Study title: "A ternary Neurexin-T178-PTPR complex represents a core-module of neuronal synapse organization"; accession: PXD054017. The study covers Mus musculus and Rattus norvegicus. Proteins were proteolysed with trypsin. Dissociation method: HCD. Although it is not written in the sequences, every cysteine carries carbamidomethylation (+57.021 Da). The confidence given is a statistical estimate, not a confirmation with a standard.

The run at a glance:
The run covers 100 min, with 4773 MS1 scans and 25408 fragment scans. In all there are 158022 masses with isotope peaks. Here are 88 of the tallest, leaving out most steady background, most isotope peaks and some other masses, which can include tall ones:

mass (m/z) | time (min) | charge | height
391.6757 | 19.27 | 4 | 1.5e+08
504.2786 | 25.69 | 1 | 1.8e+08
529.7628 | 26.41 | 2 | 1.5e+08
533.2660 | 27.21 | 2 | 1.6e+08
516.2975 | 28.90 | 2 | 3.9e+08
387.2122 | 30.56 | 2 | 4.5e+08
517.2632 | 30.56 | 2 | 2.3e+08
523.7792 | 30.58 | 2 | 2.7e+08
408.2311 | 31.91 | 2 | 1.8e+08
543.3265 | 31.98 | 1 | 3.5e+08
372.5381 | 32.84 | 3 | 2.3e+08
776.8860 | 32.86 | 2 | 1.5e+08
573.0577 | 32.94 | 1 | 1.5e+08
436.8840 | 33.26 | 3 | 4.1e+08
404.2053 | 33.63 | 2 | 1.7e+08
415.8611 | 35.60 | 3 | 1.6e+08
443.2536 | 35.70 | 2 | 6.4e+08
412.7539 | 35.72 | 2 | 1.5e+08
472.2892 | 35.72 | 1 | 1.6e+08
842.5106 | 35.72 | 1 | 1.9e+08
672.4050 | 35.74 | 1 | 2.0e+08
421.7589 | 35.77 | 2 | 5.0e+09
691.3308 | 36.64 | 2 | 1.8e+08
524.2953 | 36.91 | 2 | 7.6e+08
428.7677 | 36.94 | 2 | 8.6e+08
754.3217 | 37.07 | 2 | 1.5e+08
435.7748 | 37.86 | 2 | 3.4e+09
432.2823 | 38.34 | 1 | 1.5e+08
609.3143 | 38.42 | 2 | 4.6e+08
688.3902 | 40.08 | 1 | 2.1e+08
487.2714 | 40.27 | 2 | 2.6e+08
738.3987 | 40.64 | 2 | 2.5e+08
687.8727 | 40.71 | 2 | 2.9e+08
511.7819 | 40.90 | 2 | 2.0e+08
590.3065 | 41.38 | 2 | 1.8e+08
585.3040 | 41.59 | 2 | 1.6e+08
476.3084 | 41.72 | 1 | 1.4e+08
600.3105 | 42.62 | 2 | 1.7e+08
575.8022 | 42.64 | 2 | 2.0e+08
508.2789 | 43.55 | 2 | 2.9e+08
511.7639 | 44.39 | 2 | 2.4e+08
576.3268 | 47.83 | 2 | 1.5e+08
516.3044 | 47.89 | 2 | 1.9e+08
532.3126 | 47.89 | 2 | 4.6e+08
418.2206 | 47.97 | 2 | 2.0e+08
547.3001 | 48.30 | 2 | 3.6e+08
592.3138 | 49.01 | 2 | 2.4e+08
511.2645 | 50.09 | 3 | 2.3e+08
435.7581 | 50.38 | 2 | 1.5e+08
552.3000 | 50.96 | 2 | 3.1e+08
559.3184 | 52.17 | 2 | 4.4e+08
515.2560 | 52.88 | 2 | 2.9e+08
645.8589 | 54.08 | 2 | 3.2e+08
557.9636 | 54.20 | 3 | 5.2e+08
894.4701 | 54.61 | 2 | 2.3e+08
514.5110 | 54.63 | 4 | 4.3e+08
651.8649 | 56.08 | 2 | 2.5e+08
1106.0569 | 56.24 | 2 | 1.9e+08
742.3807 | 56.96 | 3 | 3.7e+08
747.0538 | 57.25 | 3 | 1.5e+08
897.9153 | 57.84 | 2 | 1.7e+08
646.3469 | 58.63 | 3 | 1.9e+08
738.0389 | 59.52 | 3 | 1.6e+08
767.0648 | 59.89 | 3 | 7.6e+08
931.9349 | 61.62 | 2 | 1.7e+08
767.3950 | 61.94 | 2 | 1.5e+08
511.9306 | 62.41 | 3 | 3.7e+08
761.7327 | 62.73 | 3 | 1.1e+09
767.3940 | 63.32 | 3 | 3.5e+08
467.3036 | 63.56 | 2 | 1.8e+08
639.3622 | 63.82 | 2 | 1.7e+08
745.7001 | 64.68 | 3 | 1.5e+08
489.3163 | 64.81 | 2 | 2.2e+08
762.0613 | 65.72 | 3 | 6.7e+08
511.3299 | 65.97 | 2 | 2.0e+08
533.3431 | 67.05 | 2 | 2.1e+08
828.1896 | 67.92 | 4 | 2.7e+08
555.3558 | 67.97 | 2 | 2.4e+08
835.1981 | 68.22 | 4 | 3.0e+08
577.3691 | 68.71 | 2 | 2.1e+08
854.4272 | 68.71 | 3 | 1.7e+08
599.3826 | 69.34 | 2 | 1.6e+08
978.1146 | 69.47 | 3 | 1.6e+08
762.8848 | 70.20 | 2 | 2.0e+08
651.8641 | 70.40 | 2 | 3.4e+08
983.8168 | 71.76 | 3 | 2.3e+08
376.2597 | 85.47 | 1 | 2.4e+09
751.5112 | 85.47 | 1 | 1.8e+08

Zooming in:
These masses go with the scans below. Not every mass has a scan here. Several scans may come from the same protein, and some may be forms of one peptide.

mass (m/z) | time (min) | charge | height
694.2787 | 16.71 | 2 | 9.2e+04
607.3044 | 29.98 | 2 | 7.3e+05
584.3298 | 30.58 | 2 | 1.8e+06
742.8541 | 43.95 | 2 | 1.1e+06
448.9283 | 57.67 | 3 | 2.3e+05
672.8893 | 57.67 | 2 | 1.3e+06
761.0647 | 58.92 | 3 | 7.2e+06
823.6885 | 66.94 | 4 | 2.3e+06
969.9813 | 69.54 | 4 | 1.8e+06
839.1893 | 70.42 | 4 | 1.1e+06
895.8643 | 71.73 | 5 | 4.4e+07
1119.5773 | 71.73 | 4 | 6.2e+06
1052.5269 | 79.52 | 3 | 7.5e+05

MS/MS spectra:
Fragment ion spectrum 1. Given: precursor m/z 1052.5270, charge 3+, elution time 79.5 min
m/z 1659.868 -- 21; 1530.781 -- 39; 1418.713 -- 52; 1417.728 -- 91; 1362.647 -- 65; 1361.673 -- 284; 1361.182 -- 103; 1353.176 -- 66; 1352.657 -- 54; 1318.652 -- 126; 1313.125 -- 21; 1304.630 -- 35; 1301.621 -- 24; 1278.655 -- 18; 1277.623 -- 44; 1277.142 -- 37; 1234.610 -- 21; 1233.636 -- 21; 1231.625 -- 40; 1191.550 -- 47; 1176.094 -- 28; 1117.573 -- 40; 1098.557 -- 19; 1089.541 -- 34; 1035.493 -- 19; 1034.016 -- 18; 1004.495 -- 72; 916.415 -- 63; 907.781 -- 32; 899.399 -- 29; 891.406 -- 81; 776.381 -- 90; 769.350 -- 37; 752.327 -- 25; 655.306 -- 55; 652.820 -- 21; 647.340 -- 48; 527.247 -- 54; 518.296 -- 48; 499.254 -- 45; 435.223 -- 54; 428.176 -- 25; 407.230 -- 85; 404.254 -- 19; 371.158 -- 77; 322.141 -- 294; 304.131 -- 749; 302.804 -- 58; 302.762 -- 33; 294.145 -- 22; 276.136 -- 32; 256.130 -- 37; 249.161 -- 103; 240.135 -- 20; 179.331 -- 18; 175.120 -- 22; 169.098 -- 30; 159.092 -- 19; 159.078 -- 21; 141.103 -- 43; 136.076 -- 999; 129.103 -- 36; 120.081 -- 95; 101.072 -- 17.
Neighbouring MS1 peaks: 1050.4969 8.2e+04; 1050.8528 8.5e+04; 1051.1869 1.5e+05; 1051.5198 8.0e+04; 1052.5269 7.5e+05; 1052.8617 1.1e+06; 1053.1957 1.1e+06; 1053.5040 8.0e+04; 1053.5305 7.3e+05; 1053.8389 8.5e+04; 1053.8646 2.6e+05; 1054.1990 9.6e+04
Fragment matches: y3 +KEK (404.254); y4 +N (518.296); y5 +E (647.340); y6 +E (776.381); y7 +D (891.406); y8 +L (1004.495); y9 +L (1117.573); y10 +N (1231.625); y11 +S (1318.652); y12 +V (1417.728); y17++ (1034.016); y20++ +GVQ (1176.094); y21++ +D (1233.636); y22++ +S (1277.142); y24++ +PA (1361.182); b2 +AS (159.078); b3 +Y (322.141); b4 +I (435.223); b11 (1089.541); y1-H2O (129.103); y11-NH3 (1301.621); y24-NH3++ (1352.657); b3-H2O (304.131); a3 (294.145); a4 (407.230); internal-PA-CO (141.103); internal-PA (169.098); internal-PAS (256.130); internal-FQ (276.136); internal-PASD (371.158); internal-PASDG (428.176); internal-PASDGV (527.247); immonium Q (101.072); immonium F (120.081); immonium Y (136.076); y24++ 13C (1361.673)
Top candidate: ASYIPASDGVQNFFQIVSNLLDEENKEK (prob. 99%)
Source protein: Adhesion G protein-coupled receptor B3 (Adgrb3, Q80ZF8, Mus musculus)

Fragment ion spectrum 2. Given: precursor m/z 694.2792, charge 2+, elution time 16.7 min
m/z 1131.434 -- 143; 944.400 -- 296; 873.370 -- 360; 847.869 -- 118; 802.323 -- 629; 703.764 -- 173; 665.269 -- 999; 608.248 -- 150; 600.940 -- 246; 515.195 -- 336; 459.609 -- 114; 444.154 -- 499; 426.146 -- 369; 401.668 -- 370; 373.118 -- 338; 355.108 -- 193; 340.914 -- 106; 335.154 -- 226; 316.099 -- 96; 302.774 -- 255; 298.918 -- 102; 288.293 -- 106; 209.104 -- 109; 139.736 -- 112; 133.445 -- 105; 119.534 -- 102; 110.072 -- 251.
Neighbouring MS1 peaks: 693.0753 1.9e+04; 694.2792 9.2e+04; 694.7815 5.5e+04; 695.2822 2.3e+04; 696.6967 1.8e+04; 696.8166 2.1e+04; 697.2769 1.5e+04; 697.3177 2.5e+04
Fragment matches: y2 +CR (335.154); y5 +GSE (608.248); y6 +G (665.269); y7 +H (802.323); y7++ (401.668); y8 +A (873.370); y9 +A (944.400); b3 +[-17.0265]-QCT (373.118); b4 +A (444.154); b5 +A (515.195); b3-H2O (355.108); b4-H2O (426.146); internal-AH (209.104); immonium H (110.072)
Top candidate: [-17.0265]-QCTAAAHGGSECR (prob. 99%)
Source protein: Adhesion G protein-coupled receptor B3 (Adgrb3, Q80ZF8, Mus musculus)

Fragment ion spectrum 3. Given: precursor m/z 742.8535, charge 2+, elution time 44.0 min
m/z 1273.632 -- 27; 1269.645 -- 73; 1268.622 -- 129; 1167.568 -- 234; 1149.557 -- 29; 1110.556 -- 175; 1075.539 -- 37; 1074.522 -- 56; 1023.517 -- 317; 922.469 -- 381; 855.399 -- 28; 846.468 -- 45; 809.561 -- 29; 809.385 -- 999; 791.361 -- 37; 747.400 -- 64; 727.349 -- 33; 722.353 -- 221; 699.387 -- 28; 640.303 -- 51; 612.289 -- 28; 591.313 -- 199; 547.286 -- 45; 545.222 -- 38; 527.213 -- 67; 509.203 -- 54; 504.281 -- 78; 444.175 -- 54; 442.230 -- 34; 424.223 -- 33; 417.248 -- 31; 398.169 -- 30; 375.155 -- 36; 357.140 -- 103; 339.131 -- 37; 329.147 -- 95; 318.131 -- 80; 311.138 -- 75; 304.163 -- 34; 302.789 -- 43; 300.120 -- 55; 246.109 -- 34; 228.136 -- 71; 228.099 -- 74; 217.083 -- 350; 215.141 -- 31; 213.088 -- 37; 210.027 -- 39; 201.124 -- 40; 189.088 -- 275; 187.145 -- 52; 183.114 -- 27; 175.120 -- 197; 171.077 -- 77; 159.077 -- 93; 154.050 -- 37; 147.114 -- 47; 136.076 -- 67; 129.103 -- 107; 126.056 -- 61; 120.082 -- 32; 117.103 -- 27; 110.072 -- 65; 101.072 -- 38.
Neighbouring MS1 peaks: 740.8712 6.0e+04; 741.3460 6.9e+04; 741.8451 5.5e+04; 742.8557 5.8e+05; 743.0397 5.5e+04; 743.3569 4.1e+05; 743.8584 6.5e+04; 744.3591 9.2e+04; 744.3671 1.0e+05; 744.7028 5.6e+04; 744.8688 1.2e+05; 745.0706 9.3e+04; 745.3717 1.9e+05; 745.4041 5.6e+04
Fragment matches: y1 +R (175.120); y2 +E (304.163); y3 +L (417.248); y4 +S (504.281); y5 +S (591.313); y6 +M (722.353); y7 +S (809.385); y8 +I (922.469); y9 +T (1023.517); y10 +S (1110.556); y11 +G (1167.568); y12 +T (1268.622); b2 +SE (217.083); b3 +T (318.131); b4 +G (375.155); y11-H2O (1149.557); b3-H2O (300.120); b4-H2O (357.140); b5-H2O (444.175); b6-H2O (545.222); a2 (189.088); internal-TG (159.077); internal-IS-H2O (183.114); internal-TI-CO (187.145); internal-IS (201.124); internal-TI (215.141); internal-TGS-H2O (228.099); internal-TGS (246.109)
Top candidate: SETGSTISMSSLER (prob. 99%)
Source protein: Adhesion G protein-coupled receptor B3 (Adgrb3, Q80ZF8, Mus musculus)

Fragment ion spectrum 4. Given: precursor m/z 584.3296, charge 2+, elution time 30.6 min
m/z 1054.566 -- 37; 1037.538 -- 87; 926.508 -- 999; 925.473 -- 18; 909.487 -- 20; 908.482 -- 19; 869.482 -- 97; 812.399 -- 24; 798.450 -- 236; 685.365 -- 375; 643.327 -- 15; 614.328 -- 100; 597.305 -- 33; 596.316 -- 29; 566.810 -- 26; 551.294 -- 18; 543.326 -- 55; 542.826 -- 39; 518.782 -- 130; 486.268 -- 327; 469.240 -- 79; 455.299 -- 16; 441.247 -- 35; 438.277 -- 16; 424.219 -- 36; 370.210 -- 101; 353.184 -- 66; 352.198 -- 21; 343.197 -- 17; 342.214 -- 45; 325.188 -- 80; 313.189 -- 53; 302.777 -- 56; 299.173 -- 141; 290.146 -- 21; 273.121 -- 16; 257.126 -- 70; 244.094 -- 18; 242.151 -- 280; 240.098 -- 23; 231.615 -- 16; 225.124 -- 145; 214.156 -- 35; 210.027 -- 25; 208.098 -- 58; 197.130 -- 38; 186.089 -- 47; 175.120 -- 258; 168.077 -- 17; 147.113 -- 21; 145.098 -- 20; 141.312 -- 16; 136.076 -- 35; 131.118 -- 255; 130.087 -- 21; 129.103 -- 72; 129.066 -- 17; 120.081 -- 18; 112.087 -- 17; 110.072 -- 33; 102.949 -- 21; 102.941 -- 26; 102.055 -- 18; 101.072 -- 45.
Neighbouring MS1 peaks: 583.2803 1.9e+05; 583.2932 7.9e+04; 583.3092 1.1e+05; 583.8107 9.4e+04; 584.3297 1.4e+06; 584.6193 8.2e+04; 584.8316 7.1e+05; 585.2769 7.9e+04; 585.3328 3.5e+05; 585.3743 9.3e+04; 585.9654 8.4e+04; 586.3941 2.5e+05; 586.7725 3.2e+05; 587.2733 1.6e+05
Fragment matches: y1 +R (175.120); y2 +D (290.146); y4 +PV (486.268); y5 +Q (614.328); y6 +A (685.365); y7 +I (798.450); y8 +A (869.482); y9 +G (926.508); y10 +Q (1054.566); b2 +IQ (242.151); b3 +G (299.173); b4 +A (370.210); y2-NH3 (273.121); y4-NH3 (469.240); y5-H2O (596.316); y5-NH3 (597.305); y9-NH3 (909.487); y10-NH3 (1037.538); y10-H2O++ (518.782); b2-NH3 (225.124); b4-H2O (352.198); b4-NH3 (353.184); a2 (214.156); a4 (342.214); internal-GA (129.066); internal-QG (186.089); internal-PV (197.130); internal-QGA (257.126); internal-IAQ (313.189); internal-QPV (325.188); immonium Q (101.072); immonium R-NH3 (112.087)
Top candidate: IQGAIAQPVDR (prob. 99%)
Source protein: KIAA1549 homolog (Kiaa1549, D3Z9D0, Rattus norvegicus)

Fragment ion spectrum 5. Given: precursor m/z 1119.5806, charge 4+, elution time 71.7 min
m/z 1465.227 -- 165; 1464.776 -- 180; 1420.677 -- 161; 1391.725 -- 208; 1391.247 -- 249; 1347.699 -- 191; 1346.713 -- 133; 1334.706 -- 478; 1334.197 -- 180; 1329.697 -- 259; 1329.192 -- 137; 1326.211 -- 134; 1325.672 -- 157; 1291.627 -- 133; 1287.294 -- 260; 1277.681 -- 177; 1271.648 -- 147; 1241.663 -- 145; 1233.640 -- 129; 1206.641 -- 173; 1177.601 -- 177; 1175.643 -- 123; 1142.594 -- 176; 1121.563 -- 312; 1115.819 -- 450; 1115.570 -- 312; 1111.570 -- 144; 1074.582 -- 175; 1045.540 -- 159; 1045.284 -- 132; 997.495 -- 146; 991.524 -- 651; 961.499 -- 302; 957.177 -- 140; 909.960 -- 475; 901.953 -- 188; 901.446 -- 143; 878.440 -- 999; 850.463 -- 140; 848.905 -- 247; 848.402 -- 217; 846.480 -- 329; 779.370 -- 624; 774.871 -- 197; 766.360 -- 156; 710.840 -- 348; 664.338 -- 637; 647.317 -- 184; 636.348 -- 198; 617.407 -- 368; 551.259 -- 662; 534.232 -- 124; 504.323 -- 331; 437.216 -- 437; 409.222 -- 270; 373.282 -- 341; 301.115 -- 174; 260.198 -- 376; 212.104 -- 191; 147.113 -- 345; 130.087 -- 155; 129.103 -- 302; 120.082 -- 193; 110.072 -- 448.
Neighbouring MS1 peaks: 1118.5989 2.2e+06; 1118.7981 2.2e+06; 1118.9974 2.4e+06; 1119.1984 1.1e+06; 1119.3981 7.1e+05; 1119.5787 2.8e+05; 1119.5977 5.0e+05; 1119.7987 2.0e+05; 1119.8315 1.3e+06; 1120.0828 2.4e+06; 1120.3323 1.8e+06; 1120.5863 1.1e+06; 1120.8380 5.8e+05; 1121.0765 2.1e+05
Fragment matches: y1 +K (147.113); y2 +I (260.198); y3 +L (373.282); y4 +M (504.323); y5 +I (617.407); y7 +ND (846.480); y8 +D (961.499); y9 +L (1074.582); y10 +T (1175.643); y12 +GN (1346.713); y16++ (909.960); y22++ (1241.663); y24++ +NA (1334.197); b4 (437.216); b5 +N (551.259); b6 +I (664.338); b7 +D (779.370); b8 +V (878.440); b9 +L (991.524); b12 +EGN (1291.627); b13 +E (1420.677); b13++ (710.840); b14++ +Q (774.871); b15++ +F (848.402); b18++ +INA (997.495); b24++ (1329.192); y1-H2O (129.103); y1-NH3 (130.087); y16-NH3++ (901.446); b5-NH3 (534.232); b6-NH3 (647.317); b14-NH3++ (766.360); a4 (409.222); a6 (636.348); internal-PN (212.104); internal-EGN (301.115); immonium H (110.072); immonium F (120.082); b15++ 13C (848.905); y16-NH3++ 13C (901.953); b24++ 13C (1329.697); y24++ 13C (1334.706)
Top candidate: LGEHNIDVLEGNEQFINAAKIITHPNFNGNTLDNDIMLIK (prob. 99%)
Source protein: Trypsin (P00761, Sus scrofa), a common contaminant

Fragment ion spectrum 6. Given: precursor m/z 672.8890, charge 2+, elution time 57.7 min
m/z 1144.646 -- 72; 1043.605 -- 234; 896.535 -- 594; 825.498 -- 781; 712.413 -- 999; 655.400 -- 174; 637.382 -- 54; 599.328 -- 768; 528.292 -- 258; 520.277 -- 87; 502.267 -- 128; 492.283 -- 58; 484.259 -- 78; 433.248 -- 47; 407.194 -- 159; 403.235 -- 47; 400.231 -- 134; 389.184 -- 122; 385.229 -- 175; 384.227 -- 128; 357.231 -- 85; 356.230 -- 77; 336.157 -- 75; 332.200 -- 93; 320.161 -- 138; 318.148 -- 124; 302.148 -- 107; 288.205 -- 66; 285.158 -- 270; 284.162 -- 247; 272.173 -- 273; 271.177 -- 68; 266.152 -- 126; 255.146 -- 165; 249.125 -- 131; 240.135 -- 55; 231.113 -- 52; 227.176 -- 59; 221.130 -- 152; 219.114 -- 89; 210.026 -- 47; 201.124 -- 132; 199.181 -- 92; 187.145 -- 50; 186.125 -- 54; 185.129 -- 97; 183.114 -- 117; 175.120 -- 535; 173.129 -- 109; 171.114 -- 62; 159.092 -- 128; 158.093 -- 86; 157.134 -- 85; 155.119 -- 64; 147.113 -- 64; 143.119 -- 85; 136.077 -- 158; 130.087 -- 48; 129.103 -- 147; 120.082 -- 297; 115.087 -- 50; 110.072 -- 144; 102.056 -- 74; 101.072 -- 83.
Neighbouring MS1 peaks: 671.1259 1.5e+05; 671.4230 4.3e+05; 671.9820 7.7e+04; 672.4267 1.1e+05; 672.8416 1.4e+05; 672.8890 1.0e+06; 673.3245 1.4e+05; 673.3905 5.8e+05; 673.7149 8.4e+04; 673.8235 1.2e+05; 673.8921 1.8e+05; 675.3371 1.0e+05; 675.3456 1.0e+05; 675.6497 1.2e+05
Fragment matches: y1 +R (175.120); y2 +P (272.173); y3 +Q (400.231); y4 +Q (528.292); y5 +A (599.328); y6 +L (712.413); y7 +I (825.498); y8 +A (896.535); y9 +F (1043.605); y10 +T (1144.646); b2 +LS (201.124); b5 +TFA (520.277); y1-NH3 (158.093); y2-NH3 (255.146); b2-H2O (183.114); b3-H2O (284.162); b5-H2O (502.267); a2 (173.129); a5 (492.283); internal-AI-CO (157.134); internal-AI (185.129); internal-IL-CO (199.181); internal-FA (219.114); internal-TF-CO (221.130); internal-IL (227.176); internal-TF-H2O (231.113); internal-TF (249.125); internal-STF-H2O (318.148); internal-TFA (320.161); internal-FAI (332.200); internal-STF (336.157); internal-STFA (407.194); internal-TFAI (433.248); immonium Q (101.072); immonium F (120.082)
Top candidate: LSTFAILAQQPR (prob. 99%)
Source protein: Adhesion G protein-coupled receptor B3 (Adgrb3, Q80ZF8, Mus musculus)

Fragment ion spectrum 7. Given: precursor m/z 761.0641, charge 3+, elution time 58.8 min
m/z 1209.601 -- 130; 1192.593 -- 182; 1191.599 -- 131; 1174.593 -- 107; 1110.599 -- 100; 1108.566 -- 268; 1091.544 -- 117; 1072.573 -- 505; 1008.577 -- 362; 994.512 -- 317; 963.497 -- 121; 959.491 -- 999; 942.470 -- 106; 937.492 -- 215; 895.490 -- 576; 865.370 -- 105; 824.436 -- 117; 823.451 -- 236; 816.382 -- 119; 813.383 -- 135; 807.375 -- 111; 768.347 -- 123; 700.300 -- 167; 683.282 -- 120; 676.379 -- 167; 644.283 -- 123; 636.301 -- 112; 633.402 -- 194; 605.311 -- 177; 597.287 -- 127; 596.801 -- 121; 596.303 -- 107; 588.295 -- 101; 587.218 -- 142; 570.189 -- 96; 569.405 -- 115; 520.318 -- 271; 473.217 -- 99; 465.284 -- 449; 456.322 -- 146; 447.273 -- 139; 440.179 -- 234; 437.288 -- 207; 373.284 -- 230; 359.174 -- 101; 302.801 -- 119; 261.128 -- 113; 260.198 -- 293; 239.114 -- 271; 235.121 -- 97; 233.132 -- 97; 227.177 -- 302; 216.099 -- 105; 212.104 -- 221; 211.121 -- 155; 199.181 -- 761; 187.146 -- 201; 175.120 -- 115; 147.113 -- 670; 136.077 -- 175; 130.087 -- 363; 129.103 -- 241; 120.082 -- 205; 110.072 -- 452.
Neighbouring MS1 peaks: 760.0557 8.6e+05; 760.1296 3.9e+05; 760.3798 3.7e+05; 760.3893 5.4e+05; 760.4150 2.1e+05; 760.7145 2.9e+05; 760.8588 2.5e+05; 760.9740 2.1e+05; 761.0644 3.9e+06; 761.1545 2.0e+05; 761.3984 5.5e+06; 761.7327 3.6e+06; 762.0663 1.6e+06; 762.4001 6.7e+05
Fragment matches: y1 +K (147.113); y2 +I (260.198); y3 +L (373.284); y3++ (187.146); y4 +M[+15.9949] (520.318); y5 +I (633.402); y8 +DND[-18.0106] (959.491); y9 +L (1072.573); b2 +II (227.177); b4 +TH (465.284); b6 +PN (676.379); b7 +F (823.451); b8 +N (937.492); b9 +G (994.512); b10 +N (1108.566); b11 +T (1209.601); b11++ (605.311); y1-H2O (129.103); y1-NH3 (130.087); y4-CH4SO (456.322); y5-CH4SO (569.405); y8-CH4SO (895.490); y8-NH3 (942.470); y9-CH4SO (1008.577); b4-H2O (447.273); b10-NH3 (1091.544); b11-H2O (1191.599); b11-NH3 (1192.593); b11-H2O++ (596.303); b11-NH3++ (596.801); b15-NH3++ (816.382); a2 (199.181); a4 (437.288); internal-TH-CO (211.121); internal-PN (212.104); internal-NT (216.099); internal-IM[+15.9949]-CO (233.132); internal-HP (235.121); internal-TH (239.114); internal-IM[+15.9949] (261.128); internal-PNF (359.174); internal-LDND[-18.0106] (440.179); internal-PNFN (473.217); internal-PNFNGN (644.283); immonium H (110.072); immonium F (120.082)
Top candidate: IITHPNFNGNTLDND[-18.0106]IM[+15.9949]LIK (prob. 45%); else IITHPNFNGNTLD[-18.0106]NDIM[+15.9949]LIK (prob. 45%)
Same sequence; the site is what is uncertain.
Source protein: Trypsin (P00761, Sus scrofa), a common contaminant

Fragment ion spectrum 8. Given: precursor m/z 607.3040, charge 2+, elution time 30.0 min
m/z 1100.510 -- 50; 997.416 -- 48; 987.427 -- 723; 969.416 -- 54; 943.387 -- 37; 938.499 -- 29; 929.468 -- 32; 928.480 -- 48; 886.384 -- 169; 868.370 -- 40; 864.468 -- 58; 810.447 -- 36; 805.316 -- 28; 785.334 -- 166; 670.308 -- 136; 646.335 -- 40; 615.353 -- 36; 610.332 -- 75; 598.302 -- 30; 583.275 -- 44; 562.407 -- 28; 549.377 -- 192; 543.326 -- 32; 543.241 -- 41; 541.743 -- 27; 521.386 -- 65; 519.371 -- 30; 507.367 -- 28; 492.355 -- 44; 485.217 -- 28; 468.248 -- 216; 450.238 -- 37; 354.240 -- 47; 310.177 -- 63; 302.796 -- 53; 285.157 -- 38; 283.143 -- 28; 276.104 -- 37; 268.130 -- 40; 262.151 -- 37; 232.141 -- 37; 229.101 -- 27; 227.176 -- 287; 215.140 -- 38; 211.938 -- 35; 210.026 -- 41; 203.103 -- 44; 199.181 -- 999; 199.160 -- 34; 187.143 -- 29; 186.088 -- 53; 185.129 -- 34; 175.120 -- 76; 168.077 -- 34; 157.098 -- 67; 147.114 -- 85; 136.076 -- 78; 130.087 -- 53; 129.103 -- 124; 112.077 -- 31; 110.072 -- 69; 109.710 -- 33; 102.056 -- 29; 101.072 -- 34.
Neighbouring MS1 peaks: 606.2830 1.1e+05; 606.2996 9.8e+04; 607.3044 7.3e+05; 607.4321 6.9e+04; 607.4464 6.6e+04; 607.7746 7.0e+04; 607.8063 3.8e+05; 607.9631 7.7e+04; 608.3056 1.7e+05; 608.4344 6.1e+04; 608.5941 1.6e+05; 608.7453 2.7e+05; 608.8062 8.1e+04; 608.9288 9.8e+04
Fragment matches: y1 +K (147.114); y2 +Y (310.177); y4 +GT (468.248); y5 +D (583.275); y6 +S (670.308); y7 +D (785.334); y8 +T (886.384); y9 +T (987.427); y10 +I (1100.510); b2 +LI (227.176); y1-H2O (129.103); y1-NH3 (130.087); y4-H2O (450.238); y8-H2O (868.370); y9-H2O (969.416); y9-H2O++ (485.217); a2 (199.181); precursor-H2O++ (598.302); internal-IT-CO (187.143); internal-TT (203.103); internal-IT (215.140); immonium Y (136.076)
Top candidate: LITTDSDGTYK (prob. 99%)
Source protein: KIAA1549 homolog (Kiaa1549, D3Z9D0, Rattus norvegicus)

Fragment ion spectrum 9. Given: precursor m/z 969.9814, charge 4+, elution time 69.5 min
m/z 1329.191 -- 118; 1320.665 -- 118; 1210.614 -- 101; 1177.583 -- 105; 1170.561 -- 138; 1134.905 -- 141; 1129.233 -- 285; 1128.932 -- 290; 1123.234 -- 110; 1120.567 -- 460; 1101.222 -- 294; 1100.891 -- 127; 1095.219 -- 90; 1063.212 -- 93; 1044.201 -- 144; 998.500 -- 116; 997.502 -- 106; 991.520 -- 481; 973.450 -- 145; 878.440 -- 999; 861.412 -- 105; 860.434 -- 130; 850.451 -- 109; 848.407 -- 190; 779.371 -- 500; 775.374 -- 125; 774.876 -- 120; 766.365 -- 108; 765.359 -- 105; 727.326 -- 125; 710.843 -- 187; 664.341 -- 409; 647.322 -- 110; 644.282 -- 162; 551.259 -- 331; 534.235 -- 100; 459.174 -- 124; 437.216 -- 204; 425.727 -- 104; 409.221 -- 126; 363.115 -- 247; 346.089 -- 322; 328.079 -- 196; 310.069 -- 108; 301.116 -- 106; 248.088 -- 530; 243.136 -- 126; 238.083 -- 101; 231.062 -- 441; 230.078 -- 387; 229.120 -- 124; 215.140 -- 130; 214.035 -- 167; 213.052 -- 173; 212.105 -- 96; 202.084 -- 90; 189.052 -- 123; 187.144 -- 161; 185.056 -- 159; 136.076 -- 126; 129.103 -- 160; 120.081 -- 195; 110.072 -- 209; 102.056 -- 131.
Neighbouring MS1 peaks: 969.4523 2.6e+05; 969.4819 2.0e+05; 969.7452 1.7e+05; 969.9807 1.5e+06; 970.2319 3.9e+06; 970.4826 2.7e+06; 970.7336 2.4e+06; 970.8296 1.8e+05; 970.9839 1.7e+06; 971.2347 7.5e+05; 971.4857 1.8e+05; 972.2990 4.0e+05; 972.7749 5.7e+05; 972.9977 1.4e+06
Compared with scan 5, the neutral mass is about 598.40 Da lighter. Recurring here: scan 5's b7, b8, b9, b13++, b14++, b15++, b18++ and b24++. Moved by the same mass: scan 5's y7 to 248.088 (y2 here).
Fragment matches: y2 +ND (248.088); y3 +D (363.115); b4 (437.216); b5 +N (551.259); b6 +I (664.341); b7 +D (779.371); b8 +V (878.440); b9 +L (991.520); b10 +E (1120.567); b11 +G (1177.583); b13++ +NE (710.843); b14++ +Q (774.876); b15++ +F (848.407); b18++ +INA (997.502); b24++ (1329.191); b30+++ (1100.891); b33+++ +TLD (1210.614); y2-H2O (230.078); y2-NH3 (231.062); y3-NH3 (346.089); y4-NH3 (459.174); b5-NH3 (534.235); b6-NH3 (647.322); b8-H2O (860.434); b8-NH3 (861.412); b14-NH3++ (766.365); b24-NH3++ (1320.665); a4 (409.221); internal-IT-CO (187.144); internal-PN (212.105); internal-IT (215.140); internal-ID (229.120); internal-LE (243.136); internal-EGN (301.116); internal-PNFNGN (644.282); immonium E (102.056); immonium H (110.072); immonium F (120.081); b14++ 13C (775.374); b30+++ 13C (1101.222)
Top candidate: LGEHNIDVLEGNEQFINAAKIITHPNFNGNTLDND (prob. 90%)
Source protein: Trypsin (P00761, Sus scrofa), a common contaminant

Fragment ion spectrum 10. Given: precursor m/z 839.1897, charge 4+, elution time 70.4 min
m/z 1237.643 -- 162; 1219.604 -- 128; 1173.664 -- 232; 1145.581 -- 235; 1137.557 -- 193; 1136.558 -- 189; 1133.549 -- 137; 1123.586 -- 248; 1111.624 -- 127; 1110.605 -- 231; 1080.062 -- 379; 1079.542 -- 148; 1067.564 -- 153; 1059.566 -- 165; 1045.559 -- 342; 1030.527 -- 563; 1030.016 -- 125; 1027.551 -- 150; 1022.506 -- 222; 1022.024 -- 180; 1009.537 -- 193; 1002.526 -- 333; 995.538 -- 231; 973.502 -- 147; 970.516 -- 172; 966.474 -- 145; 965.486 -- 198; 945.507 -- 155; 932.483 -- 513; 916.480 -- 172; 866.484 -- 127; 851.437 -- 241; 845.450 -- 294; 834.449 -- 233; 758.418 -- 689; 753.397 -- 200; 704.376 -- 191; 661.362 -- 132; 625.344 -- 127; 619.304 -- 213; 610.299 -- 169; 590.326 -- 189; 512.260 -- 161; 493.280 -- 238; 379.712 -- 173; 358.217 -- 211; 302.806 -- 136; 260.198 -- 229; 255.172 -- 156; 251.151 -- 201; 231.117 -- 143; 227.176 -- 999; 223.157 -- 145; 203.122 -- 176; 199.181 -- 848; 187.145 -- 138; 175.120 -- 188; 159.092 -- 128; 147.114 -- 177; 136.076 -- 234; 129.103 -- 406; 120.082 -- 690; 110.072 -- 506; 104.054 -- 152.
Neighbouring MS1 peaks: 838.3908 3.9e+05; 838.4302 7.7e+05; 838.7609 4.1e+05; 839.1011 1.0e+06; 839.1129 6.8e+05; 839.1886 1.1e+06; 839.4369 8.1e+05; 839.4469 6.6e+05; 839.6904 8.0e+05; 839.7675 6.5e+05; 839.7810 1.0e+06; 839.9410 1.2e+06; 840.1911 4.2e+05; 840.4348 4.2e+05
Fragment matches: y1 +R (175.120); y6 (661.362); y7 +P (758.418); y7++ (379.712); y8 +S (845.450); y9 +S (932.483); y10 +L (1045.559); y11 +K (1173.664); y18++ (1002.526); b2 +[+27.9949]-II (255.172); b4 +TH (493.280); b5 +P (590.326); b6 +N (704.376); b7 +F (851.437); b8 +N (965.486); b9 +G (1022.506); b10 +N (1136.558); b11++ +T (619.304); y10-H2O (1027.551); b11-H2O (1219.604); b11-H2O++ (610.299); a2 (227.176); immonium M (104.054); immonium H (110.072); immonium F (120.082); b10 13C (1137.557)
Top candidate: [+27.9949]-IITHPNFNGNTLDNDIM[+15.9949]LIKLSSPATLNSR (prob. 80%); else IIT[+27.9949]HPNFNGNTLDNDIM[+15.9949]LIKLSSPATLNSR (prob. 5%)
Same sequence; the site is what is uncertain.
Source protein: Trypsin (P00761, Sus scrofa), a common contaminant

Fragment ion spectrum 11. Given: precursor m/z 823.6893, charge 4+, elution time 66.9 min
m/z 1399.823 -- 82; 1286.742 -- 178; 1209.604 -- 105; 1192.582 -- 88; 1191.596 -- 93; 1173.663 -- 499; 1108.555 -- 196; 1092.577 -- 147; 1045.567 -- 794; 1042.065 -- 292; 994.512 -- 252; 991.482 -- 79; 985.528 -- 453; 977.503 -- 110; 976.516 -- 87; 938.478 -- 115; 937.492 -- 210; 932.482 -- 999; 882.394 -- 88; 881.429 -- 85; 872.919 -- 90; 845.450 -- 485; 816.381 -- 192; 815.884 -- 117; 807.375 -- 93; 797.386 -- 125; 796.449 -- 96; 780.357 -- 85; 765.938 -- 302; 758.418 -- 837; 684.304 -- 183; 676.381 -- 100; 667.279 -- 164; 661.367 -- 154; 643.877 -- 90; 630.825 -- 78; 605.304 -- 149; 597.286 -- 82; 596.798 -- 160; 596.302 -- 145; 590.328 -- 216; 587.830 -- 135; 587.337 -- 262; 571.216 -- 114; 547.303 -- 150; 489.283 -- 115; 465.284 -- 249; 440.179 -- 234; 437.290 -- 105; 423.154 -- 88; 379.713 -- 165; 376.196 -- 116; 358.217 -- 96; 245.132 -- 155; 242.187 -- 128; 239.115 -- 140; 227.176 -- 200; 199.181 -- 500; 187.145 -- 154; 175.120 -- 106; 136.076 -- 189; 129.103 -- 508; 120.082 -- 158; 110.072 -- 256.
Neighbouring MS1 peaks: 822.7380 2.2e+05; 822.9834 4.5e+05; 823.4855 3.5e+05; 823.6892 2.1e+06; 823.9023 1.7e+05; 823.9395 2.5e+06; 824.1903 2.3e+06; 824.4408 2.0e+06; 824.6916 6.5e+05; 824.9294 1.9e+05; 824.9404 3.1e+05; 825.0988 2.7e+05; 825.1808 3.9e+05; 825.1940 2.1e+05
Fragment matches: y1 +R (175.120); y3 +NS (376.196); y4 +L (489.283); y5 +T (590.328); y6 +A (661.367); y7 +P (758.418); y7++ (379.713); y8 +S (845.450); y9 +S (932.482); y10 +L (1045.567); y11 +K (1173.663); y11++ (587.337); y12 +I (1286.742); y12++ (643.877); y13 +L (1399.823); y14++ +M (765.938); y18++ (985.528); y19++ +L (1042.065); b2 +II (227.176); b4 +TH (465.284); b6 +PN (676.381); b8 +FN (937.492); b9 +G (994.512); b10 +N (1108.555); b11 +T (1209.604); b11++ (605.304); b16++ (881.429); b11-H2O (1191.596); b11-NH3 (1192.582); b11-H2O++ (596.302); b11-NH3++ (596.798); b15-H2O++ (815.884); b15-NH3++ (816.381); b16-NH3++ (872.919); a2 (199.181); a4 (437.290); internal-TH (239.115); internal-IK (242.187); internal-IM (245.132); internal-IML (358.217); internal-LD[-18.0106]ND (440.179); immonium H (110.072); immonium F (120.082)
Top candidate: IITHPNFNGNTLD[-18.0106]NDIMLIKLSSPATLNSR (prob. 45%); else IITHPNFNGNTLDND[-18.0106]IMLIKLSSPATLNSR (prob. 45%)
Same sequence; the site is what is uncertain.
Source protein: Trypsin (P00761, Sus scrofa), a common contaminant

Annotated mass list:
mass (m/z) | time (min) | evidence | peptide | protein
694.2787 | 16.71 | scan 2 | [-17.0265]-QCTAAAHGGSECR | Adgrb3
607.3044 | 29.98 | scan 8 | LITTDSDGTYK | KIAA1549 homolog (D3Z9D0)
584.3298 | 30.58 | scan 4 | IQGAIAQPVDR | KIAA1549 homolog (D3Z9D0)
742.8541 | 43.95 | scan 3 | SETGSTISMSSLER | Adgrb3
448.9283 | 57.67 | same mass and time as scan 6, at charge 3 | LSTFAILAQQPR | Adgrb3
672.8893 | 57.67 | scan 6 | LSTFAILAQQPR | Adgrb3
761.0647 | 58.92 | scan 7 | IITHPNFNGNTLDND[-18.0106]IM[+15.9949]LIK (site uncertain) | Trypsin (P00761) of Sus scrofa, a contaminant
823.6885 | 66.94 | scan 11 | IITHPNFNGNTLD[-18.0106]NDIMLIKLSSPATLNSR (site uncertain) | Trypsin (P00761) of Sus scrofa, a contaminant
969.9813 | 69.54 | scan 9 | LGEHNIDVLEGNEQFINAAKIITHPNFNGNTLDND | Trypsin (P00761) of Sus scrofa, a contaminant
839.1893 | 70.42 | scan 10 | [+27.9949]-IITHPNFNGNTLDNDIM[+15.9949]LIKLSSPATLNSR (site uncertain) | Trypsin (P00761) of Sus scrofa, a contaminant
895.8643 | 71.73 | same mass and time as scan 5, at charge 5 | LGEHNIDVLEGNEQFINAAKIITHPNFNGNTLDNDIMLIK | Trypsin (P00761) of Sus scrofa, a contaminant
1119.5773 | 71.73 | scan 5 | LGEHNIDVLEGNEQFINAAKIITHPNFNGNTLDNDIMLIK | Trypsin (P00761) of Sus scrofa, a contaminant
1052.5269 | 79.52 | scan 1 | ASYIPASDGVQNFFQIVSNLLDEENKEK | Adgrb3

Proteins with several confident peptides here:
- Scans 1, 2, 3 and 6: 4 peptides of Adhesion G protein-coupled receptor B3 (Adgrb3, Q80ZF8, Mus musculus). These scans cover residues 426-438, 633-660, 856-867 and 1401-1414 of its 1522 residues.
- Scans 4 and 8: 2 peptides of KIAA1549 homolog (Kiaa1549, D3Z9D0, Rattus norvegicus). These scans cover residues 1262-1272 and 1605-1615 of its 1937 residues.
- Scans 5, 7, 9, 10 and 11: 4 peptides of Trypsin (P00761, Sus scrofa), a common contaminant. These scans cover residues 58-107 of its 231 residues.